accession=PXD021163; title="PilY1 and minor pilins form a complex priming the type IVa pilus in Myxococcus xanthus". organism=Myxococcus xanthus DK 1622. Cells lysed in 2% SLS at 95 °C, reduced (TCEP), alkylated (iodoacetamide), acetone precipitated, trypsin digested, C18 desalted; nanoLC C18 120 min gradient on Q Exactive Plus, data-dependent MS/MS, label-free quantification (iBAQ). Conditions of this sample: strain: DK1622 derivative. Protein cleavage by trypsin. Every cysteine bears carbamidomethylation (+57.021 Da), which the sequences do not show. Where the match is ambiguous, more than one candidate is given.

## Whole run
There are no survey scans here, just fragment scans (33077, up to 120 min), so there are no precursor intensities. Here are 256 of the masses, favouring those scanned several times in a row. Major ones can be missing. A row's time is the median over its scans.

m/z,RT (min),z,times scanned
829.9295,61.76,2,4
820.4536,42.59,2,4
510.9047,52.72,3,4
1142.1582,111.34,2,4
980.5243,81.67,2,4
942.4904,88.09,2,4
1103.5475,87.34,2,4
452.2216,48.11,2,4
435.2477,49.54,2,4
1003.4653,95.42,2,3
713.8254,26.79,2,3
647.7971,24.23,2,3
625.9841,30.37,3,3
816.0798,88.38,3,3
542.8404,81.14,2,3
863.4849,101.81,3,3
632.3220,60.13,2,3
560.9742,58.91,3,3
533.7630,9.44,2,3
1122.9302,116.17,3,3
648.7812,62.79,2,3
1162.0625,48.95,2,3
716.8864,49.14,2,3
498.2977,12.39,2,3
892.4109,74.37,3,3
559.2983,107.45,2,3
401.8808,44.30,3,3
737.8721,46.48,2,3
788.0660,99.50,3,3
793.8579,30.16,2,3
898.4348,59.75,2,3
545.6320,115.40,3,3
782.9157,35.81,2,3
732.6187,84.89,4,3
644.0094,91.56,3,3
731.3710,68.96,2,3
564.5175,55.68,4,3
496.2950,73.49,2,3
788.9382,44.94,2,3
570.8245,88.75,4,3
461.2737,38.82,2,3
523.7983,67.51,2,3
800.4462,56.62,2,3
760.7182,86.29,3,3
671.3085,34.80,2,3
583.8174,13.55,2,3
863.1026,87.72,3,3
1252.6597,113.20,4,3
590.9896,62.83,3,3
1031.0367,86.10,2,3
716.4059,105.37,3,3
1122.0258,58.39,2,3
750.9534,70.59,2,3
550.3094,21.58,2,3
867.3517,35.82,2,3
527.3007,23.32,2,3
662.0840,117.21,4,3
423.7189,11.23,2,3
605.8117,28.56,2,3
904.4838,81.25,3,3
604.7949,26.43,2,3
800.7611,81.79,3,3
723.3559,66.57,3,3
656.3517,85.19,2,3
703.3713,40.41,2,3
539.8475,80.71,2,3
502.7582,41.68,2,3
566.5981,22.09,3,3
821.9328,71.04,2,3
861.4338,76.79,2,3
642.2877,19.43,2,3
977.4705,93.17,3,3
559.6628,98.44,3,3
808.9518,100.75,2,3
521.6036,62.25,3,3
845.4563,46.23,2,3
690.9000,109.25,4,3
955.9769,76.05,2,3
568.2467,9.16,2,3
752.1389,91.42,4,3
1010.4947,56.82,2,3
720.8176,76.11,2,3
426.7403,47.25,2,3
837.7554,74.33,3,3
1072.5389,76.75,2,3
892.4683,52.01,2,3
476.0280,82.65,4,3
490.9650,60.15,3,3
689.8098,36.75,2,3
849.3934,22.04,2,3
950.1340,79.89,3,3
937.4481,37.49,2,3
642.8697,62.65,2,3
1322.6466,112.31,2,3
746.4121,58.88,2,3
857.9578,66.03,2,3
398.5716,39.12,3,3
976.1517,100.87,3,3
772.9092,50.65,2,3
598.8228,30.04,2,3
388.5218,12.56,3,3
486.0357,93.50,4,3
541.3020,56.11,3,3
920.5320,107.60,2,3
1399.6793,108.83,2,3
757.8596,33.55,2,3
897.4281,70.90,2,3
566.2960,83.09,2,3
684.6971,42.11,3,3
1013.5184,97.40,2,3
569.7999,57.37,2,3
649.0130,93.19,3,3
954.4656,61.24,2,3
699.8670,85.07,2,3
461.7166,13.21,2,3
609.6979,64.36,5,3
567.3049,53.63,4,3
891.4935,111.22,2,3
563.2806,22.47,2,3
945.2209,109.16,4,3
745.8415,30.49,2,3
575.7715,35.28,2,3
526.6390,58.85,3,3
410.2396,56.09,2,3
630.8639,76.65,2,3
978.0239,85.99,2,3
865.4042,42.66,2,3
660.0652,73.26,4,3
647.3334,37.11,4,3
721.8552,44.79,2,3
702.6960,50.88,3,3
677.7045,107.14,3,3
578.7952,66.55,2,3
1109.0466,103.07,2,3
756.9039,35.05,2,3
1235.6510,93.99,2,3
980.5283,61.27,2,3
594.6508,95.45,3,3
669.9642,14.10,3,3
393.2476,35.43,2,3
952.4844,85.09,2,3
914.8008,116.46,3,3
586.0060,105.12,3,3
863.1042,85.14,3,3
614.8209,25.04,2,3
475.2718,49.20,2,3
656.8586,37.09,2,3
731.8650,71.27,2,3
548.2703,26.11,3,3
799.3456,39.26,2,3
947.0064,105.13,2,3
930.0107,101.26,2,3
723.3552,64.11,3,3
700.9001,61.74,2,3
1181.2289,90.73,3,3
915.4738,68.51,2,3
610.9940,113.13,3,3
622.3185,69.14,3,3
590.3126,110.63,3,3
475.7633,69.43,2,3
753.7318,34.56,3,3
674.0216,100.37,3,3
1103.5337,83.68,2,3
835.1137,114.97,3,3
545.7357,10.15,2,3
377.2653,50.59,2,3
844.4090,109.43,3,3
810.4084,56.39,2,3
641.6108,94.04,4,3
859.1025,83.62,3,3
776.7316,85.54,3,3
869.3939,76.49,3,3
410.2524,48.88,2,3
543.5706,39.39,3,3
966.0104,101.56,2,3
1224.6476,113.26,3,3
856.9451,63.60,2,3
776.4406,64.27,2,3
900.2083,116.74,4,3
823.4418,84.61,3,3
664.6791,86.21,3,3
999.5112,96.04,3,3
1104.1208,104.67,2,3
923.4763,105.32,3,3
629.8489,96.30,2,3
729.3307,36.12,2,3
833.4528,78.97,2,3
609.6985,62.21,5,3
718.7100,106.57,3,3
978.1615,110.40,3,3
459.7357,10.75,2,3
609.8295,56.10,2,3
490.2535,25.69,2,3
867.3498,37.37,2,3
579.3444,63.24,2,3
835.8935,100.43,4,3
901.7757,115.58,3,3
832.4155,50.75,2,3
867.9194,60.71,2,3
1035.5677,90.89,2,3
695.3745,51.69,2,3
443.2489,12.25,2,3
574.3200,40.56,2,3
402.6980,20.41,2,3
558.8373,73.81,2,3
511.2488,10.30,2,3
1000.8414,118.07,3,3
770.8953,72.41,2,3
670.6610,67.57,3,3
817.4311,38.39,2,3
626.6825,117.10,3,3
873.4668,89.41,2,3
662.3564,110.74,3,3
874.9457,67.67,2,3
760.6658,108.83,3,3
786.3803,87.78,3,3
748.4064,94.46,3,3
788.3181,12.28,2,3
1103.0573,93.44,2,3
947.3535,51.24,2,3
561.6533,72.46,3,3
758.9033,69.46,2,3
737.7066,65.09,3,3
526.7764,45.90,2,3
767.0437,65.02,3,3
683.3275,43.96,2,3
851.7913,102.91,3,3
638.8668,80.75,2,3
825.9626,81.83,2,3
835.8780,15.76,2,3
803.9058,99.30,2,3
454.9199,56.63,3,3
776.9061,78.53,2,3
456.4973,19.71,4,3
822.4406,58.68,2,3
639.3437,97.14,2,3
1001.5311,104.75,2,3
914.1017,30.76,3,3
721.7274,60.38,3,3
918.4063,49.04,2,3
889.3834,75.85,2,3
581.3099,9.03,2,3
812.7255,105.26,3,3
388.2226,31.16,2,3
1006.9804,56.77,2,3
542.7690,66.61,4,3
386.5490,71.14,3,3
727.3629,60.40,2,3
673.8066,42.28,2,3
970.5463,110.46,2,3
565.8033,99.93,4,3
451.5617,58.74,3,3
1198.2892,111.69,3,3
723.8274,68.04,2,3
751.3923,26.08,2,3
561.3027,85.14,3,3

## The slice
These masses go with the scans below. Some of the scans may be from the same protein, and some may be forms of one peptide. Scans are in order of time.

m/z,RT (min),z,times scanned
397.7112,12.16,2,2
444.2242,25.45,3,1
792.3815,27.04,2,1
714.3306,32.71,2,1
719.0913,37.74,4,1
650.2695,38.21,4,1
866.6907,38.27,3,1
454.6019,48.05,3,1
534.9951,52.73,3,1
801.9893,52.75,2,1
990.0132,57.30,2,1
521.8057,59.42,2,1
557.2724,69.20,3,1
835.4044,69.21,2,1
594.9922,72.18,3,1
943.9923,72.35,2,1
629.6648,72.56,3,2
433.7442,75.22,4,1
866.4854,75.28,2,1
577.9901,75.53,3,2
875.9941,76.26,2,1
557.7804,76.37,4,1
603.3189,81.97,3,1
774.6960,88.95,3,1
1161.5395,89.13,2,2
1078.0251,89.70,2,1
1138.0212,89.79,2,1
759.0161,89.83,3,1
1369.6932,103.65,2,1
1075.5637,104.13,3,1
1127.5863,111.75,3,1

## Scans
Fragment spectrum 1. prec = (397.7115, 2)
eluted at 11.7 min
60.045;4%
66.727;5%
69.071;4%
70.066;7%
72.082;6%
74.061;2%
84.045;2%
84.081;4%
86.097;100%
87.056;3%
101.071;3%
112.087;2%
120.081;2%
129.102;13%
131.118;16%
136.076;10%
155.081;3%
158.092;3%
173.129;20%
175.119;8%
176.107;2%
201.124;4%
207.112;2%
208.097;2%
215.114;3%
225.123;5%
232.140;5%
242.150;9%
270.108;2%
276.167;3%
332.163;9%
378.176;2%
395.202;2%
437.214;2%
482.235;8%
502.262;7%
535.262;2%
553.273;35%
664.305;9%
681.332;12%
Fragment ions: y1 at 175.119 | y2 at 232.140 | y3 at 395.202 | y4 at 482.235 | y5 at 553.273 | y6 at 681.332 | b2 at 242.150 | y1-NH3 at 158.092 | y2-NH3 at 215.114 | y3-NH3 at 378.176 | y5-H2O at 535.262 | y6-NH3 at 664.305 | y6-H2O(2+) at 332.163 | b2-NH3 at 225.123 | S immonium at 60.045 | Q-NH3 immonium at 84.045 | L/I immonium at 86.097 | Q immonium at 101.071 | R-NH3 immonium at 112.087 | Y immonium at 136.076
Candidate: IQASYGR
Confidence: very high
Source protein: RNA polymerase sigma-70 region 2 domain-containing protein (MXAN_1510, Q1DC61)

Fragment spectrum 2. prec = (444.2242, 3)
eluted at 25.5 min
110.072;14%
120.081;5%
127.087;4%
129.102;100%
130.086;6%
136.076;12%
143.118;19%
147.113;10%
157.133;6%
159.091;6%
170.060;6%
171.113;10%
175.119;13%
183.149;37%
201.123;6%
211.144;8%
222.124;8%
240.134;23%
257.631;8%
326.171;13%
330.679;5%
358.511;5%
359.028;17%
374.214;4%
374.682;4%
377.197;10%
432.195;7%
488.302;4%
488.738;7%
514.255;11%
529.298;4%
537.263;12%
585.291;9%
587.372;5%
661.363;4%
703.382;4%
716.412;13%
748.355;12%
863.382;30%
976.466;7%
Fragment ions: y1 at 175.119 | y3 at 377.197 | y4 at 514.255 | y4(2+) at 257.631 | y5 at 585.291 | y6 at 748.355 | y6(2+) at 374.682 | y7 at 863.382 | y7(2+) at 432.195 | y8 at 976.466 | y8(2+) at 488.738 | y9(2+) at 537.263 | y9(3+) at 358.511 | b2-H2O at 240.134 | int PID at 326.171 | H immonium at 110.072 | Y immonium at 136.076
Candidate: EKPIDYAHMAR
Confidence: very high
Source protein: LOR/SDH bifunctional enzyme conserved domain-containing protein (MXAN_0421, Q1DF81)

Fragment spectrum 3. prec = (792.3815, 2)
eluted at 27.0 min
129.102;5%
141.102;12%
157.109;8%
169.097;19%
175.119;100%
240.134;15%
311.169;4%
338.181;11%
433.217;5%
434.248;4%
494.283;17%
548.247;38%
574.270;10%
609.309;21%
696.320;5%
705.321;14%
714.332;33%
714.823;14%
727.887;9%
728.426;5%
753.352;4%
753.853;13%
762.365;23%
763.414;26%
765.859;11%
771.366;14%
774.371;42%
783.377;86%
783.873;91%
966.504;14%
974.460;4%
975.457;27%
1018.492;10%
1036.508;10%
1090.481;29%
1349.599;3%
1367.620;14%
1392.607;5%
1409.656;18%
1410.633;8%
Fragment ions: y1 at 175.119 | y3 at 494.283 | y4 at 609.309 | y8 at 1036.508 | y11(2+) at 714.332 | b3 at 433.217 | b4 at 548.247 | b8 at 975.457 | b9 at 1090.481 | b11 at 1409.656 | b11(2+) at 705.321 | y1-H2O at 157.109 | y11-NH3 at 1410.633 | b11-NH3 at 1392.607 | b11-H2O(2+) at 696.320 | parent-H2O(2+) at 783.377 | parent-NH3(2+) at 783.873
Candidate: RFEDLAQDDYRR
Confidence: very high
Source protein: Oxidoreductase, aldo/keto reductase family (MXAN_0303, Q1DFJ0)

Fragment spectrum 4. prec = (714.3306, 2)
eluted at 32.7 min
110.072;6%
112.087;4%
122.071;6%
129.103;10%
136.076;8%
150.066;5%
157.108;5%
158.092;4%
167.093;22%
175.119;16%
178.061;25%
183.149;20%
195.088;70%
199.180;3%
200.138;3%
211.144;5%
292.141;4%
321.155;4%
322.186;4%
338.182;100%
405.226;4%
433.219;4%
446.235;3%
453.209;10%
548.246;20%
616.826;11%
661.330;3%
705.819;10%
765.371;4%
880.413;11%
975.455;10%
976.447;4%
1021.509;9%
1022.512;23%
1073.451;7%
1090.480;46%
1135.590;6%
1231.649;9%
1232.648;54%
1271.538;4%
Relative to scan 3, the neutral mass is about 156.10 Da lighter. The peaks in common include scan 3's b3, b4, b8, b9 and y1. Shifted by that mass: that scan's y3 to 338.182 (y2 here), y4 to 453.209 (y3 here), y8 to 880.413 (y7 here).
Fragment ions: y1 at 175.119 | y2 at 338.182 | y3 at 453.209 | y7 at 880.413 | b3 at 433.219 | b4 at 548.246 | b5 at 661.330 | b8 at 975.455 | b9 at 1090.480 | y1-H2O at 157.108 | y1-NH3 at 158.092 | y2-NH3 at 321.155 | b9-NH3 at 1073.451 | a3 at 405.226 | parent-NH3(2+) at 705.819 | R-NH3 immonium at 112.087 | Y immonium at 136.076
Candidate: RFEDLAQDDYR
Confidence: very high
Source protein: Oxidoreductase, aldo/keto reductase family (MXAN_0303, Q1DFJ0)
Probably co-isolated: GHPIGSLTQMGTAR [z=2] - b2 at 195.088 | b3 at 292.141 | y10 at 1021.509 | b10 at 1022.512 | y12 at 1231.649

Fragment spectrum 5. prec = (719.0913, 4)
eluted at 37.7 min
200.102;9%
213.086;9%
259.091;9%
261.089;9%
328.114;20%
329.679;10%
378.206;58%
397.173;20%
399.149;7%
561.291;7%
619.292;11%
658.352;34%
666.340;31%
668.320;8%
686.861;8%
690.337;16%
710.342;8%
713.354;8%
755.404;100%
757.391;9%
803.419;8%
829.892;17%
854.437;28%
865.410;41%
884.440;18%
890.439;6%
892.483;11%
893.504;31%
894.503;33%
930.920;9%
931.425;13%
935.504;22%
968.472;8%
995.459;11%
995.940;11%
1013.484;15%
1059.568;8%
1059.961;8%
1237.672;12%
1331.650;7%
Fragment ions: y5 at 561.291 | y6 at 658.352 | y6(2+) at 329.679 | y7 at 755.404 | y7(2+) at 378.206 | y8 at 884.440 | y9 at 1013.484 | b8 at 935.504 | b12 at 1331.650 | b12(2+) at 666.340 | b15(2+) at 829.892 | b16(2+) at 865.410 | b17(2+) at 930.920 | b18(2+) at 995.459 | b19(2+) at 1059.961 | int DP at 213.086 | int EE at 259.091 | int ME at 261.089 | int DPD at 328.114 | int PPSD at 397.173 | int PDDA at 399.149 | b17(2+) iso1 at 931.425
Candidate: KHREELAAPPSDPDDAMEEPPSEVAR
Confidence: high
Source protein: RNA polymerase sigma-70 region 2 domain-containing protein (MXAN_1510, Q1DC61)

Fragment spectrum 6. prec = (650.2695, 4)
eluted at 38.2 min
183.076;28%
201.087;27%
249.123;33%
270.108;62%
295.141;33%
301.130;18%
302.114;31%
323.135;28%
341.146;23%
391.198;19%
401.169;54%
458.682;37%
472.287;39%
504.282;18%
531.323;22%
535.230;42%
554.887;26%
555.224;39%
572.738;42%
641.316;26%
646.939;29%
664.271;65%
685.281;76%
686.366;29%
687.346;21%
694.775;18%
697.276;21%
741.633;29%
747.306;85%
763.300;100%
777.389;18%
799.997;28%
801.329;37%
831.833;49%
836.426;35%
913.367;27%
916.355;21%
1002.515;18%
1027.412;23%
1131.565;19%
Fragment ions: y4 at 535.230 | y5 at 664.271 | y6 at 801.329 | y6(2+) at 401.169 | y7 at 916.355 | y7(2+) at 458.682 | y9(2+) at 572.738 | y11(2+) at 694.775 | y12(2+) at 763.300 | y13(2+) at 831.833 | y13(3+) at 554.887 | y14(2+) at 913.367 | y15(3+) at 646.939 | y16(2+) at 1027.412 | y16(3+) at 685.281 | y17(3+) at 747.306 | y19(3+) at 799.997 | b2 at 201.087 | b2-H2O at 183.076 | b3-H2O at 270.108 | b4-H2O at 341.146 | int YH at 301.130 | int WD at 302.114 | y13(3+) iso1 at 555.224
Candidate: EASAWDLYHHEDVEDHEECAR
Confidence: very high
Source protein: RNA polymerase sigma-70 region 2 domain-containing protein (MXAN_1510, Q1DC61)

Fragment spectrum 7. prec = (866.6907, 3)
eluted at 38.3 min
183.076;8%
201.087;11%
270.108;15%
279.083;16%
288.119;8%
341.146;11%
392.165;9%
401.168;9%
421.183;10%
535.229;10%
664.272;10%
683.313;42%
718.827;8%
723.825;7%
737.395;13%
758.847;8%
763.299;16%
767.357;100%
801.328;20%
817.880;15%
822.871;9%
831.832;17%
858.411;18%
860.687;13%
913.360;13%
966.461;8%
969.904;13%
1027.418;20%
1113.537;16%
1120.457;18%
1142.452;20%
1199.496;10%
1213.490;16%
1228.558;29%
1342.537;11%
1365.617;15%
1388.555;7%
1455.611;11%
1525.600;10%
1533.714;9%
The same neutral mass as scan 6, at another charge and at about the same time. Recurring here: scan 6's y4, y5, y6, y6(2+), y12(2+), y13(2+), y14(2+) and y16(2+).
Fragment ions: y4 at 535.229 | y5 at 664.272 | y6 at 801.328 | y6(2+) at 401.168 | y12 at 1525.600 | y12(2+) at 763.299 | y13(2+) at 831.832 | y14(2+) at 913.360 | y15(2+) at 969.904 | y16(2+) at 1027.418 | y17(2+) at 1120.457 | y19(2+) at 1199.496 | b2 at 201.087 | b3 at 288.119 | y6-H2O(2+) at 392.165 | b2-H2O at 183.076 | b3-H2O at 270.108 | b4-H2O at 341.146 | parent-H2O(3+) at 860.687
Candidate: EASAWDLYHHEDVEDHEECAR
Confidence: very high
Source protein: RNA polymerase sigma-70 region 2 domain-containing protein (MXAN_1510, Q1DC61)
Probably co-isolated: M[Oxidation]MLEAGSDAADYQCR [z=2] - b2 at 279.083 | y10 at 1142.452 | y11 at 1213.490 | y12 at 1342.537 | y13 at 1455.611

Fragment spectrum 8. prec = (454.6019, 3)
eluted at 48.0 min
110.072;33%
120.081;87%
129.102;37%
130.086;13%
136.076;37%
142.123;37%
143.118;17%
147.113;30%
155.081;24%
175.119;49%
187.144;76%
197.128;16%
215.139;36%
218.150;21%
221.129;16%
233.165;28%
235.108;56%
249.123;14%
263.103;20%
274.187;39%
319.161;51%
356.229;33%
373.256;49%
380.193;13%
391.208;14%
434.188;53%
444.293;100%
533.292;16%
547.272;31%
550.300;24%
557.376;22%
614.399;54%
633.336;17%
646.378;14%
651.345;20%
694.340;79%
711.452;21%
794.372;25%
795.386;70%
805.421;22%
Fragment ions: y1 at 175.119 | y2 at 274.187 | y3 at 373.256 | y4 at 444.293 | y5 at 557.376 | y6 at 614.399 | y7 at 711.452 | y7(2+) at 356.229 | b3 at 380.193 | b5 at 550.300 | b6 at 651.345 | b8 at 805.421 | b6-H2O at 633.336 | a2 at 215.139 | H immonium at 110.072
Candidate: LEHGLTPGLAVVR
Confidence: very high
Source protein: Bifunctional protein FolD 2 (folD2, Q1D7Y2)

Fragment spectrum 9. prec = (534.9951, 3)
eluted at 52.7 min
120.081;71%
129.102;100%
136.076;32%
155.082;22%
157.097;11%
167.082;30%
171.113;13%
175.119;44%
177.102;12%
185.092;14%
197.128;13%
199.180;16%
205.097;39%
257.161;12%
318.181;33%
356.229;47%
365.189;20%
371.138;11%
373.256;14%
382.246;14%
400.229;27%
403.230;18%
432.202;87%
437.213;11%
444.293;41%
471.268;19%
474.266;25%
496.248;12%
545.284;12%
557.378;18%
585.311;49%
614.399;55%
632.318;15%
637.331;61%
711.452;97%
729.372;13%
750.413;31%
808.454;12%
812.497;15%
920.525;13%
Compared with scan 8, this peptide measures about 241.18 Da heavier. Shared peaks include scan 8's y1, y3, y4, y5, y6, y7 and y7(2+).
Fragment ions: y1 at 175.119 | y3 at 373.256 | y4 at 444.293 | y5 at 557.378 | y6 at 614.399 | y7 at 711.452 | y7(2+) at 356.229 | y8 at 812.497 | y2-NH3 at 257.161 | int LEHG at 437.213
Candidate: LKLEHGLTPGLAVVR
Confidence: very high
Source protein: Bifunctional protein FolD 2 (folD2, Q1D7Y2)

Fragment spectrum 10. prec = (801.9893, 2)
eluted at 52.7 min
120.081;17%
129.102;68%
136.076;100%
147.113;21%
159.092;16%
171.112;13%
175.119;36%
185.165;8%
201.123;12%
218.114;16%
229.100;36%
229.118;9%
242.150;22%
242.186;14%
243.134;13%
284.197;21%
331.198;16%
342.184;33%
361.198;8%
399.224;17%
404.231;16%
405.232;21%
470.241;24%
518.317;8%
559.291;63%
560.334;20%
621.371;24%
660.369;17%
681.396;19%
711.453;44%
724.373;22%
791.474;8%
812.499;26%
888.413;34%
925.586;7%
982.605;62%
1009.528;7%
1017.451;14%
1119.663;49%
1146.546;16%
The same neutral mass as scan 9, at another charge and at about the same time. The peaks in common include scan 9's y1, y7 and y8.
Fragment ions: y1 at 175.119 | y7 at 711.453 | y8 at 812.499 | y9 at 925.586 | y10 at 982.605 | y11 at 1119.663 | y11(2+) at 560.334 | y13(2+) at 681.396 | b2 at 242.186 | b5 at 621.371 | b7 at 791.474 | int GLA at 242.150 | int LAV at 284.197
Candidate: LKLEHGLTPGLAVVR
Confidence: very high
Source protein: Bifunctional protein FolD 2 (folD2, Q1D7Y2)

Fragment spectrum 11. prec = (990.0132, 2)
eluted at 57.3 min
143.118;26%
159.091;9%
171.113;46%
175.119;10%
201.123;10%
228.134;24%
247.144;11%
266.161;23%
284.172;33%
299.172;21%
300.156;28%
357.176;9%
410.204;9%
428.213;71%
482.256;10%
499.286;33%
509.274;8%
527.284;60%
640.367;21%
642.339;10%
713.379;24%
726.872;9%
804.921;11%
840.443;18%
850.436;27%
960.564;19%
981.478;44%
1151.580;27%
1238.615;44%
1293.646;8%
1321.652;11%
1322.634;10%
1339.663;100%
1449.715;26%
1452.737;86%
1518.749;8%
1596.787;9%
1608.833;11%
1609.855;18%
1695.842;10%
Fragment ions: y2 at 284.172 | y5 at 642.339 | y6 at 713.379 | y7 at 850.436 | y8 at 981.478 | y10 at 1151.580 | y11 at 1238.615 | y12 at 1339.663 | y13 at 1452.737 | y13(2+) at 726.872 | y15 at 1608.833 | y15(2+) at 804.921 | y16(2+) at 840.443 | b2 at 171.113 | b3 at 300.156 | b5 at 428.213 | b6 at 527.284 | b7 at 640.367 | b16 at 1596.787 | b17 at 1695.842 | y2-H2O at 266.161 | y12-H2O at 1321.652 | y12-NH3 at 1322.634 | b5-H2O at 410.204 | b6-H2O at 509.274 | a2 at 143.118 | a6 at 499.286 | int AGV at 228.134 | int VEAG at 357.176
Candidate: AVEAGVITSGIMHACVVHK
Confidence: very high
Source protein: LOR/SDH bifunctional enzyme conserved domain-containing protein (MXAN_0421, Q1DF81)

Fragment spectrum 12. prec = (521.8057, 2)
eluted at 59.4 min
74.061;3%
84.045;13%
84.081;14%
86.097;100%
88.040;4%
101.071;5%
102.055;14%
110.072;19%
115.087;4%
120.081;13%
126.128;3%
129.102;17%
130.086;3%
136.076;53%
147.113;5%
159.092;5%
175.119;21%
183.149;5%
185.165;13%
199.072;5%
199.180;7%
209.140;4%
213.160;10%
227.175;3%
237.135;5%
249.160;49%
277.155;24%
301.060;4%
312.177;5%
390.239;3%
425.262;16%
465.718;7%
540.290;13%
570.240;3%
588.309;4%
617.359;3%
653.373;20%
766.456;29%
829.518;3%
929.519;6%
Fragment ions: y1 at 175.119 | y2 at 312.177 | y3 at 425.262 | y4 at 540.290 | y5 at 653.373 | y6 at 766.456 | y7 at 929.519 | b2 at 277.155 | b3 at 390.239 | a2 at 249.160 | int LL-CO at 199.180 | int LL at 227.175 | L/I immonium at 86.097 | D immonium at 88.040 | H immonium at 110.072 | Y immonium at 136.076
Candidate: LYLLDLHR
Confidence: very high
Source protein: RNA polymerase sigma-70 region 2 domain-containing protein (MXAN_1510, Q1DC61)

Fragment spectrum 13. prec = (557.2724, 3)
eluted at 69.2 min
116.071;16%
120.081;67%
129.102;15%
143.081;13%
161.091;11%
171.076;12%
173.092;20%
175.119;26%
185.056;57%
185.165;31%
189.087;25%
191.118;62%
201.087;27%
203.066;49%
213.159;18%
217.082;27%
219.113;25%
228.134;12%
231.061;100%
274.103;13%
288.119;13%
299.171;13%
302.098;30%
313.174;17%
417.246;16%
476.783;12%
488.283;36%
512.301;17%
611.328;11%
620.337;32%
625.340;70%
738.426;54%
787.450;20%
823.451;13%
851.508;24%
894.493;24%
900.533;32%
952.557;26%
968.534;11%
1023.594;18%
Fragment ions: y1 at 175.119 | y3 at 417.246 | y4 at 488.283 | y5 at 625.340 | y5(2+) at 313.174 | y6 at 738.426 | y7 at 851.508 | y8 at 952.557 | y8(2+) at 476.783 | y9 at 1023.594 | y9(2+) at 512.301 | y11(2+) at 620.337 | b2 at 231.061 | b3 at 302.098 | y11-H2O(2+) at 611.328 | a2 at 203.066 | a3 at 274.103 | int AT at 173.092 | int ES-CO at 189.087 | int AE at 201.087 | int ES at 217.082 | int AES at 288.119
Candidate: DDAESEATLLHALER
Confidence: very high
Source protein: Oxidoreductase, aldo/keto reductase family (MXAN_0303, Q1DFJ0)

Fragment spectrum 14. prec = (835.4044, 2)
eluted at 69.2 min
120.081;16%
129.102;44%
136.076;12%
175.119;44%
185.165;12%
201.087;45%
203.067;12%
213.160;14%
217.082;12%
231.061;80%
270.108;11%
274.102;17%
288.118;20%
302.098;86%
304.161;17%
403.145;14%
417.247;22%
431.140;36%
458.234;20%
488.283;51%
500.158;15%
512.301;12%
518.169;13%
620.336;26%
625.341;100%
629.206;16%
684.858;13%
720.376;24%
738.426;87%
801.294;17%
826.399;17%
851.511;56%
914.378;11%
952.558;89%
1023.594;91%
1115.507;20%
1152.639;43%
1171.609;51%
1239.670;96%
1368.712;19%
Same neutral mass as scan 13, at another charge and at about the same time. The peaks in common include scan 13's y4, y5, y6, y7, y8, y9, y9(2+) and y11(2+).
Fragment ions: y1 at 175.119 | y2 at 304.161 | y3 at 417.247 | y4 at 488.283 | y5 at 625.341 | y6 at 738.426 | y7 at 851.511 | y8 at 952.558 | y9 at 1023.594 | y9(2+) at 512.301 | y10 at 1152.639 | y11 at 1239.670 | y11(2+) at 620.336 | y12 at 1368.712 | y12(2+) at 684.858 | y13(2+) at 720.376 | b2 at 231.061 | b3 at 302.098 | b4 at 431.140 | b5 at 518.169 | b5-H2O at 500.158 | b6-H2O at 629.206 | b8-H2O at 801.294 | b9-H2O at 914.378 | a2 at 203.067 | a3 at 274.102 | a4 at 403.145 | parent-H2O(2+) at 826.399 | int AE at 201.087 | int ES at 217.082 | int AES-H2O at 270.108 | int AES at 288.118
Candidate: DDAESEATLLHALER
Confidence: very high
Source protein: Oxidoreductase, aldo/keto reductase family (MXAN_0303, Q1DFJ0)

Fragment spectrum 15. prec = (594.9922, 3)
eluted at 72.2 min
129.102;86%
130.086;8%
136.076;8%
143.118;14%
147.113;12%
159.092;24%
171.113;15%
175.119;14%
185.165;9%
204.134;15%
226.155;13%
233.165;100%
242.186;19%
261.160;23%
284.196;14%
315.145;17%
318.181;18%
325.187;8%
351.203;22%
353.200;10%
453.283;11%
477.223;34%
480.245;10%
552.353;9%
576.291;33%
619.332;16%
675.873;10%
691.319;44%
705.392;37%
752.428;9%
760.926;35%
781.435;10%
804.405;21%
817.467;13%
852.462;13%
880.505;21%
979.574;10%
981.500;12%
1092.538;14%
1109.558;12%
Fragment ions: y1 at 175.119 | y4 at 477.223 | y5 at 576.291 | y6 at 691.319 | y7 at 804.405 | b3 at 315.145 | b8 at 781.435 | b9 at 880.505 | b10 at 979.574 | int PGAV at 325.187 | W immonium at 159.092
Candidate: GAWIKPGAVVIDVGMNR
Confidence: very high
Source protein: Bifunctional protein FolD 2 (folD2, Q1D7Y2)
Probably co-isolated: FLGLLKQEFPKEFGK [z=3] - y1 at 147.113 | y2 at 204.134 | b2 at 261.160 | b3 at 318.181 | y3 at 351.203 | y4 at 480.245 | y6 at 705.392 | y7 at 852.462 | y8 at 981.500 | y9 at 1109.558

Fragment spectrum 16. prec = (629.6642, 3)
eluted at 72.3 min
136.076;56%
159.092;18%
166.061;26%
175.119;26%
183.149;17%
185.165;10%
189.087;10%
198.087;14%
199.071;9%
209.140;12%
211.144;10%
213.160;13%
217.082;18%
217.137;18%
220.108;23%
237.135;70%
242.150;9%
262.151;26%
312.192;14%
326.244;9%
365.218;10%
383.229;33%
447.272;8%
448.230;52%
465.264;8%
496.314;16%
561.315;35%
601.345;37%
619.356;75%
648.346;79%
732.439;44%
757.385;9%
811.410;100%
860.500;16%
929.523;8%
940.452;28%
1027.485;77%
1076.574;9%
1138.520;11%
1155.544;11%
Fragment ions: y1 at 175.119 | y2 at 262.151 | y3 at 448.230 | y4 at 561.315 | y5 at 648.346 | y6 at 811.410 | y7 at 940.452 | y8 at 1027.485 | y9 at 1155.544 | b2 at 237.135 | b4 at 447.272 | b6 at 619.356 | b7 at 732.439 | b8 at 860.500 | b10 at 1076.574 | y9-NH3 at 1138.520 | b6-H2O at 601.345 | b9-H2O at 929.523 | b9-H2O(2+) at 465.264 | a2 at 209.140 | int PI-CO at 183.149 | int SE-CO at 189.087 | int SE-H2O at 199.071 | int PI at 211.144 | int SE at 217.082 | int LQ at 242.150 | int PIT at 312.192 | int PITA at 383.229 | int PITAL at 496.314 | Y immonium at 136.076 | W immonium at 159.092
Candidate: VHPITALQSEYSLWSR
Confidence: very high
Source protein: Oxidoreductase, aldo/keto reductase family (MXAN_0303, Q1DFJ0)

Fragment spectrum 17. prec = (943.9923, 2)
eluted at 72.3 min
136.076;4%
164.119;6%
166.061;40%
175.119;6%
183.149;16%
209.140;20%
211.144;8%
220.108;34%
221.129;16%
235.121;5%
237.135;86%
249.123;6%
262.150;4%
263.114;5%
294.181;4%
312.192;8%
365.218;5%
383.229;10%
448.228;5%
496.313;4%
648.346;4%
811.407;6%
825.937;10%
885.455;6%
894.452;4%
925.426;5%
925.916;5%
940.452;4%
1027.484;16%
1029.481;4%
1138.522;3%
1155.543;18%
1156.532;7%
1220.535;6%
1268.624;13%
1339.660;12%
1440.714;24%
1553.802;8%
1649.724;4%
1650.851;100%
The same neutral mass as scan 16, at another charge and at about the same time. Recurring here: that scan's y1, y2, y3, y5, y6, y7, y8 and y9.
Fragment ions: y1 at 175.119 | y2 at 262.150 | y3 at 448.228 | y5 at 648.346 | y6 at 811.407 | y7 at 940.452 | y8 at 1027.484 | y9 at 1155.543 | y10 at 1268.624 | y11 at 1339.660 | y12 at 1440.714 | y13 at 1553.802 | y14 at 1650.851 | y14(2+) at 825.937 | y15(2+) at 894.452 | b2 at 237.135 | y9-NH3 at 1138.522 | y15-H2O(2+) at 885.455 | a2 at 209.140 | int PI-CO at 183.149 | int PI at 211.144 | int HP at 235.121 | int PIT-H2O at 294.181 | int PIT at 312.192 | int PITA at 383.229 | int PITAL at 496.313 | Y immonium at 136.076
Candidate: VHPITALQSEYSLWSR
Confidence: very high
Source protein: Oxidoreductase, aldo/keto reductase family (MXAN_0303, Q1DFJ0)

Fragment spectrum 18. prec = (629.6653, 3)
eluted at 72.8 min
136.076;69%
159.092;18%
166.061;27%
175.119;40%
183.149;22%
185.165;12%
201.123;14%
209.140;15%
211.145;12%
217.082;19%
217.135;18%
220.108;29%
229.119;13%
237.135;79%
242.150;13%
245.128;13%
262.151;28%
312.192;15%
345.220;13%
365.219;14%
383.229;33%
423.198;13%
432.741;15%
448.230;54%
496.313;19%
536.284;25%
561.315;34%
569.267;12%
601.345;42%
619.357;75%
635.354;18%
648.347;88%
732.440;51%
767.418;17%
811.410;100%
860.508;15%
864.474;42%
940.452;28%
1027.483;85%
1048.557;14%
Same precursor as scan 16. The peaks in common include that scan's y1, y2, y3, y4, y5, y6, y7 and y8.
Fragment ions: y1 at 175.119 | y2 at 262.151 | y3 at 448.230 | y4 at 561.315 | y5 at 648.347 | y6 at 811.410 | y7 at 940.452 | y8 at 1027.483 | b2 at 237.135 | b6 at 619.357 | b7 at 732.440 | y9-H2O(2+) at 569.267 | b6-H2O at 601.345 | a2 at 209.140 | int PI-CO at 183.149 | int SL at 201.123 | int PI at 211.145 | int SE at 217.082 | int LQ at 242.150 | int PIT at 312.192 | int PITA at 383.229 | int PITAL at 496.313 | Y immonium at 136.076 | W immonium at 159.092
Candidate: VHPITALQSEYSLWSR
Confidence: very high
Source protein: Oxidoreductase, aldo/keto reductase family (MXAN_0303, Q1DFJ0)
Probably co-isolated: VHDALVGSDEPFFQGLR [z=3] - b4 at 423.198 | b5 at 536.284 | b6 at 635.354 | y6 at 767.418 | y7 at 864.474

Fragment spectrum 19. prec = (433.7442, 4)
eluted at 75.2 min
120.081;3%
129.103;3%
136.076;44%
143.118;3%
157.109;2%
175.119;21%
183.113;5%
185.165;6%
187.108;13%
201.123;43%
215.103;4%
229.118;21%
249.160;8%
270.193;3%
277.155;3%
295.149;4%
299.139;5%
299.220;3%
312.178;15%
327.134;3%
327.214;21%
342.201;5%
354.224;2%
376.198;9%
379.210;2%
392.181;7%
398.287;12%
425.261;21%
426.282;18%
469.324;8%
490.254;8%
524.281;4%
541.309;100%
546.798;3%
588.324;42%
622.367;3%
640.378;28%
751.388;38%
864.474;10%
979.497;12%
Fragment ions: y1 at 175.119 | y2 at 312.178 | y3 at 425.261 | y4 at 588.324 | y5 at 751.388 | y5(2+) at 376.198 | y6 at 864.474 | y7 at 979.497 | y7(2+) at 490.254 | y8(2+) at 546.798 | b2 at 270.193 | b3 at 327.214 | b4 at 426.282 | b5 at 541.309 | b6 at 640.378 | y1-H2O at 157.109 | y2-NH3 at 295.149 | b5-NH3 at 524.281 | b6-H2O at 622.367 | a3 at 299.220 | a4 at 398.287 | int VD-CO at 187.108 | int ID-CO at 201.123 | int VD at 215.103 | int ID at 229.118 | int LY-CO at 249.160 | int LY at 277.155 | int YY-CO at 299.139 | int YY at 327.134 | int IDL at 342.201 | int DLY at 392.181 | Y immonium at 136.076
Candidate: RLGVDVIDLYYLHR
Confidence: very high
Source protein: Oxidoreductase, aldo/keto reductase family (MXAN_0303, Q1DFJ0)

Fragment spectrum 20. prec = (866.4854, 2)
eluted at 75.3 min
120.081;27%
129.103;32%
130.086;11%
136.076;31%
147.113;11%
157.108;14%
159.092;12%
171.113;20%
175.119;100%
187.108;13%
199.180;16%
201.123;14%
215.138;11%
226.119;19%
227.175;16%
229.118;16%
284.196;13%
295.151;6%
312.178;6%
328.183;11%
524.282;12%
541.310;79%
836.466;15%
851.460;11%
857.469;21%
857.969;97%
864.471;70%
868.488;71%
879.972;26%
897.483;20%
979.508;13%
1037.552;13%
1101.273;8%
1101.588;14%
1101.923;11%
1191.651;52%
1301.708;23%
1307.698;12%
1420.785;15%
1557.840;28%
The same neutral mass as scan 19, at another charge and at about the same time. Recurring here: scan 19's b5, y1, y2, y6 and y7.
Fragment ions: y1 at 175.119 | y2 at 312.178 | y6 at 864.471 | y7 at 979.508 | y9 at 1191.651 | b5 at 541.310 | b8 at 868.488 | b11 at 1307.698 | b12 at 1420.785 | b13 at 1557.840 | y1-H2O at 157.108 | y2-NH3 at 295.151 | b5-NH3 at 524.282 | b8-NH3 at 851.460 | parent-H2O(2+) at 857.469 | parent-NH3(2+) at 857.969 | int LG at 171.113 | int ID-CO at 201.123 | int ID at 229.118 | Y immonium at 136.076
Candidate: RLGVDVIDLYYLHR
Confidence: high
Source protein: Oxidoreductase, aldo/keto reductase family (MXAN_0303, Q1DFJ0)

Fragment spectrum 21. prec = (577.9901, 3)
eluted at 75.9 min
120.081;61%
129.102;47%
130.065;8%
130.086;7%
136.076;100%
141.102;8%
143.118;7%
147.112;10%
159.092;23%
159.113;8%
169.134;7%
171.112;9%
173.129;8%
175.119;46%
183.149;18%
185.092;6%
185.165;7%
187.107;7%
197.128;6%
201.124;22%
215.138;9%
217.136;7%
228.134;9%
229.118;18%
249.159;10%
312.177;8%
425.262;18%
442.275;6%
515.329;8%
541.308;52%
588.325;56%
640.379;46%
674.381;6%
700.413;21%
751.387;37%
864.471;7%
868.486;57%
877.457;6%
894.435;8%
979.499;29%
Same neutral mass as scan 19, in a different charge state. The peaks in common include scan 19's b6, y1, y2, y3, y4, y5, y6 and y7.
Fragment ions: y1 at 175.119 | y2 at 312.177 | y3 at 425.262 | y4 at 588.325 | y5 at 751.387 | y6 at 864.471 | y7 at 979.499 | b5 at 541.308 | b6 at 640.379 | b8 at 868.486 | int LG-CO at 143.118 | int LG at 171.112 | int ID-CO at 201.124 | int ID at 229.118 | Y immonium at 136.076
Candidate: RLGVDVIDLYYLHR
Confidence: very high
Source protein: Oxidoreductase, aldo/keto reductase family (MXAN_0303, Q1DFJ0)

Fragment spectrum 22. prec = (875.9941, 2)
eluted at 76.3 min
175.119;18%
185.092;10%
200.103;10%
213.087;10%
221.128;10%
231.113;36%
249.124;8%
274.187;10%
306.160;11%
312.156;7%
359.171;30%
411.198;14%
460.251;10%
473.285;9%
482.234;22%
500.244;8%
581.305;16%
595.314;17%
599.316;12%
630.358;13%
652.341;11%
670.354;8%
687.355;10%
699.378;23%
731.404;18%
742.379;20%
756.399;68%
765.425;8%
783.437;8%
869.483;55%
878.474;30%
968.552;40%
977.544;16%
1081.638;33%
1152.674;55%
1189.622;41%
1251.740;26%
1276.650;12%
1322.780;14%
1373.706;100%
Fragment ions: y1 at 175.119 | y5 at 473.285 | y7 at 699.378 | y8 at 756.399 | y9 at 869.483 | y10 at 968.552 | y11 at 1081.638 | y12 at 1152.674 | y13 at 1251.740 | y14 at 1322.780 | b3 at 200.103 | b7 at 500.244 | b8 at 599.316 | b9 at 670.354 | b10 at 783.437 | b6-H2O at 411.198 | b7-H2O at 482.234 | b8-H2O at 581.305 | b9-H2O at 652.341 | b10-H2O at 765.425
Candidate: AAGAGTAVALVIGPEGGLAR
Confidence: very high
Source protein: Ribosomal RNA small subunit methyltransferase E (MXAN_1133, Q1DD80)

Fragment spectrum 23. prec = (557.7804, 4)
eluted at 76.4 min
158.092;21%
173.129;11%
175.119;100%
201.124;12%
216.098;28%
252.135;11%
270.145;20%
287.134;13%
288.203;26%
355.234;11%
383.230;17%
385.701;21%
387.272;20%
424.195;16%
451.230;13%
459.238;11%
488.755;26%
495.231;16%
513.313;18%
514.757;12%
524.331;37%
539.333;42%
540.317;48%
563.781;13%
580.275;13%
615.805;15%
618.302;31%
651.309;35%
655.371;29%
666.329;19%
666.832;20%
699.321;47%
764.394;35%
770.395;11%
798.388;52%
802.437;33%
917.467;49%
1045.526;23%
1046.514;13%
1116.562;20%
Fragment ions: y1 at 175.119 | y2 at 288.203 | y3 at 387.272 | y4 at 524.331 | y5 at 655.371 | y6 at 802.437 | y7 at 917.467 | y7(2+) at 459.238 | y8 at 1045.526 | y9 at 1116.562 | y10(2+) at 615.805 | y11(2+) at 666.329 | b4 at 424.195 | b5 at 495.231 | b7 at 699.321 | b8 at 798.388 | y1-NH3 at 158.092 | y8-NH3(2+) at 514.757 | a8 at 770.395 | int VT-CO at 173.129 | int VT at 201.124 | int TN at 216.098 | int TNA at 287.134 | y11(2+) iso1 at 666.832
Candidate: GTHQAFGVVTNAQDFMHVLR
Confidence: very high
Source protein: LOR/SDH bifunctional enzyme conserved domain-containing protein (MXAN_0421, Q1DF81)

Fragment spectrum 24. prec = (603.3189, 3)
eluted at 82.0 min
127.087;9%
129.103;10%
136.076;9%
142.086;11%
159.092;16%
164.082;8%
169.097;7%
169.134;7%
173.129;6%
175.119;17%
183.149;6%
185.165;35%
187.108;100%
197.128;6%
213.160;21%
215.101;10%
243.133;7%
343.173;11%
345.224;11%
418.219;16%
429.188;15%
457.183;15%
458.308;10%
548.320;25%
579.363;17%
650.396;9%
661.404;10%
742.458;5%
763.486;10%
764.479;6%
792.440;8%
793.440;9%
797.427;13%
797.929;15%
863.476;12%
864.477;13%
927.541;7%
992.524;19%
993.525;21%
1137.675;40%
Fragment ions: y1 at 175.119 | y3 at 345.224 | y4 at 458.308 | y7 at 742.458 | y9 at 927.541 | y11 at 1137.675 | y15(2+) at 797.427 | b2 at 215.101 | a2 at 187.108 | int DGFH at 457.183 | y15(2+) iso1 at 797.929
Candidate: DVDGFHPLNAGNLLLGR
Confidence: high
Source protein: Bifunctional protein FolD 2 (folD2, Q1D7Y2)
Probably co-isolated: VLEAMLPYLR [z=2] - b2 at 213.160 | y4 at 548.320 | y5 at 661.404 | y6 at 792.440 | y7 at 863.476 | y8 at 992.524

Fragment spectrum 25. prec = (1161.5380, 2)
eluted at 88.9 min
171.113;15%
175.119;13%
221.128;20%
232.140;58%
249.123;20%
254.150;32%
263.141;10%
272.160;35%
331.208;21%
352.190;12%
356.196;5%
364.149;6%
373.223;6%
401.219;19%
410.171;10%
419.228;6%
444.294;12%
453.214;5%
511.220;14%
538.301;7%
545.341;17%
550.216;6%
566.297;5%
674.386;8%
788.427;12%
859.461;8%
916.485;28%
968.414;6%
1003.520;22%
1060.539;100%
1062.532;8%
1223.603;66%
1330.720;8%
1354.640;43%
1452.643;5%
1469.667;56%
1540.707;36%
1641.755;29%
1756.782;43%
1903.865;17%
Fragment ions: y1 at 175.119 | y2 at 232.140 | y3 at 331.208 | y4 at 444.294 | y5 at 545.341 | y6 at 674.386 | y7 at 788.427 | y8 at 859.461 | y9 at 916.485 | y10 at 1003.520 | y11 at 1060.539 | y12 at 1223.603 | y13 at 1354.640 | y14 at 1469.667 | y15 at 1540.707 | y16 at 1641.755 | y17 at 1756.782 | y18 at 1903.865 | b2 at 171.113 | b3 at 272.160 | b4 at 419.228 | b5 at 566.297 | y14-NH3 at 1452.643 | b3-H2O at 254.150 | b4-H2O at 401.219 | a5 at 538.301 | int TF-CO at 221.128 | int TF at 249.123 | int FDT at 364.149 | int FFD at 410.171 | int TFFD at 511.220
Candidate: GITFFDTADMYGSGANETLVGR
Confidence: very high
Source protein: Oxidoreductase, aldo/keto reductase family (MXAN_0303, Q1DFJ0)

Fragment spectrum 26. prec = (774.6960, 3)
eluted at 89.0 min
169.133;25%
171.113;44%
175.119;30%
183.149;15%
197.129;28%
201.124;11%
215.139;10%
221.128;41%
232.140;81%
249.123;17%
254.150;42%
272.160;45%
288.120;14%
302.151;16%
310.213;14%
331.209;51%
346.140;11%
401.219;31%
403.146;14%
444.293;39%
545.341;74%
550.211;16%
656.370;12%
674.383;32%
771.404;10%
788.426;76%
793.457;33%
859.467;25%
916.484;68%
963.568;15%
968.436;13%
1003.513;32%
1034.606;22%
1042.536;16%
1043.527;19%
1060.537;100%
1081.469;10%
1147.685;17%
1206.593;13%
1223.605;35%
The same neutral mass as scan 25, at another charge and at about the same time. Shared peaks include that scan's y5, y6, y7, y8, y9, y10, y11 and y12.
Fragment ions: y1 at 175.119 | y2 at 232.140 | y3 at 331.209 | y4 at 444.293 | y5 at 545.341 | y6 at 674.383 | y7 at 788.426 | y8 at 859.467 | y9 at 916.484 | y10 at 1003.513 | y11 at 1060.537 | y12 at 1223.605 | b2 at 171.113 | b3 at 272.160 | b9 at 968.436 | y6-H2O at 656.370 | y7-NH3 at 771.404 | y11-H2O at 1042.536 | b3-H2O at 254.150 | b4-H2O at 401.219 | b10-H2O at 1081.469 | int IT-H2O at 197.129 | int IT at 215.139 | int TF-CO at 221.128 | int TF at 249.123 | int DTA at 288.120 | int DTAD at 403.146
Candidate: GITFFDTADMYGSGANETLVGR
Confidence: very high
Source protein: Oxidoreductase, aldo/keto reductase family (MXAN_0303, Q1DFJ0)

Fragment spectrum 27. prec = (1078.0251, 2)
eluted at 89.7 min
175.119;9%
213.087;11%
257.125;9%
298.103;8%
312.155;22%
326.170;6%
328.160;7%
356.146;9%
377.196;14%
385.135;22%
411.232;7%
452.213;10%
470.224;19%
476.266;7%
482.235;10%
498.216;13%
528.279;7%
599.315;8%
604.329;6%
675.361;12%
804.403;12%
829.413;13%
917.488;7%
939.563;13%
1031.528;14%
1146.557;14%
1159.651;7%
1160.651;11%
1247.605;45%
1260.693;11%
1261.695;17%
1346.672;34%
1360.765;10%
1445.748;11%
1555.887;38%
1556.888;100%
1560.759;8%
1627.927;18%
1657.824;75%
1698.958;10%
Fragment ions: y1 at 175.119 | y3 at 377.196 | y4 at 476.266 | y5 at 604.329 | y6 at 675.361 | y7 at 804.403 | y8 at 917.488 | y9 at 1031.528 | y10 at 1146.557 | y11 at 1247.605 | y12 at 1346.672 | y13 at 1445.748 | y14 at 1560.759 | y15 at 1657.824 | y15(2+) at 829.413 | b4 at 385.135 | b5 at 498.216 | a5 at 470.224 | int PD at 213.087 | int PDV at 312.155 | int LPD at 326.170
Candidate: DDGPLPDVVTDNLEAQVAMR
Confidence: very high
Source protein: LOR/SDH bifunctional enzyme conserved domain-containing protein (MXAN_0421, Q1DF81)
Probably co-isolated: VTAGQAAPVVTGYPAILEQIR [z=2] - b6 at 528.279 | b7 at 599.315 | y8 at 939.563 | y10 at 1159.651 | y11 at 1260.693 | y14 at 1555.887

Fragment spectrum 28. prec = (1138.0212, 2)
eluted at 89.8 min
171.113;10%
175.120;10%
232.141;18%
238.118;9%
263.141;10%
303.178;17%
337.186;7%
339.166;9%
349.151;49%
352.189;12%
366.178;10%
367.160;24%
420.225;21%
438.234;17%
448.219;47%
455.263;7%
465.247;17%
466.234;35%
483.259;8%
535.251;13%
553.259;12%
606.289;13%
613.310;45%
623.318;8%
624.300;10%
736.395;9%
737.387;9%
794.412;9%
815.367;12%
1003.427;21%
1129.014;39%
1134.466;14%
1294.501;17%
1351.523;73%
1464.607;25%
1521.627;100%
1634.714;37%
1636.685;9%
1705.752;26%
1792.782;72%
Fragment ions: y1 at 175.120 | y2 at 232.141 | y3 at 303.178 | y5 at 613.310 | y7 at 815.367 | y9 at 1003.427 | y10 at 1134.466 | y11 at 1294.501 | y12 at 1351.523 | y13 at 1464.607 | y14 at 1521.627 | y15 at 1634.714 | y16 at 1705.752 | y17 at 1792.782 | b5 at 483.259 | b4-H2O at 366.178 | b4-NH3 at 367.160 | b5-H2O at 465.247 | b6-NH3 at 553.259 | b7-H2O at 623.318 | b7-NH3 at 624.300 | b8-H2O at 736.395 | b8-NH3 at 737.387 | b9-NH3 at 794.412 | a5 at 455.263 | parent-H2O(2+) at 1129.014 | int LG at 171.113
Candidate: QGPTVSALGLGCMGMSDFYAGR
Confidence: very high
Source protein: Oxidoreductase, aldo/keto reductase family (MXAN_0303, Q1DFJ0)

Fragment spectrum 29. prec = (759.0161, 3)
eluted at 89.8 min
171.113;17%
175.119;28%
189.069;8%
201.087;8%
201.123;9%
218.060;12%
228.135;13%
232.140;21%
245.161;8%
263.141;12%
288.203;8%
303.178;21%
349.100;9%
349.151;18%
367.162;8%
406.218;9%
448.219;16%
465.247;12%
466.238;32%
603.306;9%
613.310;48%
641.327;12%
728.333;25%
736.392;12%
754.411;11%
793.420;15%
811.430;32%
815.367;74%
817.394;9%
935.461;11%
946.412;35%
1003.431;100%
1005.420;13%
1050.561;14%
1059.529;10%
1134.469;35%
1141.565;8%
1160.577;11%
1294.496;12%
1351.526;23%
The same neutral mass as scan 28, in a different charge state and at about the same time. Recurring here: that scan's y2, y3, y5, y7, y9, y10, y11 and y12.
Fragment ions: y1 at 175.119 | y2 at 232.140 | y3 at 303.178 | y4 at 466.238 | y5 at 613.310 | y6 at 728.333 | y7 at 815.367 | y8 at 946.412 | y9 at 1003.431 | y10 at 1134.469 | y11 at 1294.496 | y12 at 1351.526 | b7 at 641.327 | b8 at 754.411 | b9 at 811.430 | b12 at 1141.565 | b4-NH3 at 367.162 | b5-H2O at 465.247 | b8-H2O at 736.392 | b9-H2O at 793.420 | int LG at 171.113 | int MG at 189.069 | int TV at 201.123 | int GC at 218.060 | int GLG at 228.135 | int GCM at 349.100
Candidate: QGPTVSALGLGCMGMSDFYAGR
Confidence: very high
Source protein: Oxidoreductase, aldo/keto reductase family (MXAN_0303, Q1DFJ0)

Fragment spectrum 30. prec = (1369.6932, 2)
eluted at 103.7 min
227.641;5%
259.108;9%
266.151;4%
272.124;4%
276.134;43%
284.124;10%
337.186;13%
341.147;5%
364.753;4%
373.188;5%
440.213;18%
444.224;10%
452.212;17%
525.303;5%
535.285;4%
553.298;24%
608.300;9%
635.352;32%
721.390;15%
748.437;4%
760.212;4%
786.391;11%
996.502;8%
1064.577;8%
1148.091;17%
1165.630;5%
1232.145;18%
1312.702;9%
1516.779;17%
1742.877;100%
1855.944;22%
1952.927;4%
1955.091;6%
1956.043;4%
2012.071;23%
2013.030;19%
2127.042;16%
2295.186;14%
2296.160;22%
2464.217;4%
Fragment ions: y5 at 635.352 | y6 at 748.437 | y9 at 1064.577 | y10 at 1165.630 | y11 at 1312.702 | y13 at 1516.779 | y15 at 1742.877 | y16 at 1855.944 | y18 at 2012.071 | y19 at 2127.042 | y21 at 2295.186 | y21(2+) at 1148.091 | y23(2+) at 1232.145 | b2 at 276.134 | b3 at 373.188 | b4 at 444.224 | b10 at 996.502 | y12-H2O(2+) at 721.390 | b2-NH3 at 259.108 | int PAP at 266.151 | int DGV at 272.124 | int PAD at 284.124 | int PAPA at 337.186 | int PADG at 341.147 | int PADGV at 440.213 | int PAPAD at 452.212 | int PADGVL at 553.298
Candidate: FQPAPADGVLPEGFFTTTNLPTYVR
Confidence: very high
Source protein: LOR/SDH bifunctional enzyme conserved domain-containing protein (MXAN_0421, Q1DF81)

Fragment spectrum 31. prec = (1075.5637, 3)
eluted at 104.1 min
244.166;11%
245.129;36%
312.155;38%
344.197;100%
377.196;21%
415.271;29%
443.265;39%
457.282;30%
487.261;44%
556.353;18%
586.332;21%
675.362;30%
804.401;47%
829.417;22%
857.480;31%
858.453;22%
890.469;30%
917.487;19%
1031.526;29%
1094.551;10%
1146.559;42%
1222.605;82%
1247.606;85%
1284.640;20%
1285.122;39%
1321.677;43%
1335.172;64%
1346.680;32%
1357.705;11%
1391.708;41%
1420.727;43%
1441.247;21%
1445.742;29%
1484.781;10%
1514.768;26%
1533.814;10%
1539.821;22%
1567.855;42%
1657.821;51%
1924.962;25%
Compared with scan 27, the neutral mass is about 1069.63 Da heavier. The peaks in common include scan 27's y8, y9, y10, y11, y12, y13, y15 and y15(2+). Moved by the same mass: that scan's b5 to 1567.855 (b15 here).
Fragment ions: y3 at 377.196 | y6 at 675.362 | y7 at 804.401 | y8 at 917.487 | y9 at 1031.526 | y10 at 1146.559 | y11 at 1247.606 | y12 at 1346.680 | y13 at 1445.742 | y15 at 1657.821 | y15(2+) at 829.417 | y18 at 1924.962 | y24(2+) at 1284.640 | y25(2+) at 1335.172 | y26(2+) at 1391.708 | y27(2+) at 1441.247 | y28(2+) at 1514.768 | b3 at 344.197 | b4 at 443.265 | b5 at 556.353 | b13 at 1357.705 | b15 at 1567.855 | b17(2+) at 890.469 | a4 at 415.271 | int PF at 245.129 | int PDV at 312.155 | int PFVL at 457.282
Candidate: VPFVLTGSIRDDGPLPDVVTDNLEAQVAMR
Confidence: very high
Source protein: LOR/SDH bifunctional enzyme conserved domain-containing protein (MXAN_0421, Q1DF81)

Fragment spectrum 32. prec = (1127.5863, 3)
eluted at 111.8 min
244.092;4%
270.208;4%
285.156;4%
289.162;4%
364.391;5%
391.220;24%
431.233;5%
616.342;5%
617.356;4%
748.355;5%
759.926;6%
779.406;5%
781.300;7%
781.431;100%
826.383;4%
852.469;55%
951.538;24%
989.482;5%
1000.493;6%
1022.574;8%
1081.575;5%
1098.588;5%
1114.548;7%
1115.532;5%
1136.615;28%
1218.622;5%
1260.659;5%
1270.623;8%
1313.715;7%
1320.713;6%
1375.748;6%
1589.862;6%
Fragment ions: y3 at 289.162 | y5 at 431.233 | y9 at 781.431 | y9(2+) at 391.220 | y10 at 852.469 | y11 at 951.538 | y12 at 1022.574 | y13 at 1136.615 | b6 at 748.355 | int EN at 244.092 | int NLG at 285.156
Candidate: YLDENLGALEVTLTDQDVAAINAVAPPGVAAGGR
Confidence: high
Source protein: Oxidoreductase, aldo/keto reductase family (MXAN_0303, Q1DFJ0)

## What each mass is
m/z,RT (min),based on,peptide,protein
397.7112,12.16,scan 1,IQASYGR,RNA polymerase sigma-70 region 2 domain-containing protein (Q1DC61)
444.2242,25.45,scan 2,EKPIDYAHMAR,LOR/SDH bifunctional enzyme conserved domain-containing protein (Q1DF81)
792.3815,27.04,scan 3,RFEDLAQDDYRR,"Oxidoreductase, aldo/keto reductase family (Q1DFJ0)"
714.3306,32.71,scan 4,RFEDLAQDDYR,"Oxidoreductase, aldo/keto reductase family (Q1DFJ0)"
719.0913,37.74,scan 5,KHREELAAPPSDPDDAMEEPPSEVAR,RNA polymerase sigma-70 region 2 domain-containing protein (Q1DC61)
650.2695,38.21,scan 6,EASAWDLYHHEDVEDHEECAR,RNA polymerase sigma-70 region 2 domain-containing protein (Q1DC61)
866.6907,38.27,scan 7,EASAWDLYHHEDVEDHEECAR,RNA polymerase sigma-70 region 2 domain-containing protein (Q1DC61)
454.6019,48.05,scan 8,LEHGLTPGLAVVR,folD2
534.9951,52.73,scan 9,LKLEHGLTPGLAVVR,folD2
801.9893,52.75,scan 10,LKLEHGLTPGLAVVR,folD2
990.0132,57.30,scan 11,AVEAGVITSGIMHACVVHK,LOR/SDH bifunctional enzyme conserved domain-containing protein (Q1DF81)
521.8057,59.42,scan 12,LYLLDLHR,RNA polymerase sigma-70 region 2 domain-containing protein (Q1DC61)
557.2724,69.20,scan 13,DDAESEATLLHALER,"Oxidoreductase, aldo/keto reductase family (Q1DFJ0)"
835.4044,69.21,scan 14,DDAESEATLLHALER,"Oxidoreductase, aldo/keto reductase family (Q1DFJ0)"
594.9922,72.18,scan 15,GAWIKPGAVVIDVGMNR,folD2
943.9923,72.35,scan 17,VHPITALQSEYSLWSR,"Oxidoreductase, aldo/keto reductase family (Q1DFJ0)"
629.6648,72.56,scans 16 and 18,VHPITALQSEYSLWSR,"Oxidoreductase, aldo/keto reductase family (Q1DFJ0)"
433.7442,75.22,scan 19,RLGVDVIDLYYLHR,"Oxidoreductase, aldo/keto reductase family (Q1DFJ0)"
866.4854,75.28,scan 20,RLGVDVIDLYYLHR,"Oxidoreductase, aldo/keto reductase family (Q1DFJ0)"
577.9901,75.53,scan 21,RLGVDVIDLYYLHR,"Oxidoreductase, aldo/keto reductase family (Q1DFJ0)"
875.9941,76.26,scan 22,AAGAGTAVALVIGPEGGLAR,Ribosomal RNA small subunit methyltransferase E (Q1DD80)
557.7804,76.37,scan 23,GTHQAFGVVTNAQDFMHVLR,LOR/SDH bifunctional enzyme conserved domain-containing protein (Q1DF81)
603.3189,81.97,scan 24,DVDGFHPLNAGNLLLGR,folD2
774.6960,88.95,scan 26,GITFFDTADMYGSGANETLVGR,"Oxidoreductase, aldo/keto reductase family (Q1DFJ0)"
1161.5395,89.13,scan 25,GITFFDTADMYGSGANETLVGR,"Oxidoreductase, aldo/keto reductase family (Q1DFJ0)"
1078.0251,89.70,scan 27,DDGPLPDVVTDNLEAQVAMR,LOR/SDH bifunctional enzyme conserved domain-containing protein (Q1DF81)
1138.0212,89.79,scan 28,QGPTVSALGLGCMGMSDFYAGR,"Oxidoreductase, aldo/keto reductase family (Q1DFJ0)"
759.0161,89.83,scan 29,QGPTVSALGLGCMGMSDFYAGR,"Oxidoreductase, aldo/keto reductase family (Q1DFJ0)"
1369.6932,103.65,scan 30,FQPAPADGVLPEGFFTTTNLPTYVR,LOR/SDH bifunctional enzyme conserved domain-containing protein (Q1DF81)
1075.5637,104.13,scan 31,VPFVLTGSIRDDGPLPDVVTDNLEAQVAMR,LOR/SDH bifunctional enzyme conserved domain-containing protein (Q1DF81)
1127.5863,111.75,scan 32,YLDENLGALEVTLTDQDVAAINAVAPPGVAAGGR,"Oxidoreductase, aldo/keto reductase family (Q1DFJ0)"

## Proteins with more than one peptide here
- Scans 1, 5, 6, 7 and 12: 4 peptides of RNA polymerase sigma-70 region 2 domain-containing protein (MXAN_1510, Q1DC61). These scans cover residues 46-52, 109-134, 166-186 and 208-215 of its 222 residues.
- Scans 2, 11, 23, 27, 30 and 31: 6 peptides of LOR/SDH bifunctional enzyme conserved domain-containing protein (MXAN_0421, Q1DF81). These scans cover residues 22-46, 122-132, 225-273 and 331-350 of its 371 residues.
- Scans 3, 4, 13, 14, 16, 17, 18, 19, 20, 21, 25, 26, 28, 29 and 32: 8 peptides of Oxidoreductase, aldo/keto reductase family (MXAN_0303, Q1DFJ0). These scans cover residues 9-67, 113-126, 168-183, 217-228 and 285-318 of its 336 residues.
- Scans 8, 9, 10, 15 and 24: 4 peptides of Bifunctional protein FolD 2 (folD2, Q1D7Y2). These scans cover residues 26-40, 119-135 and 217-233 of its 288 residues.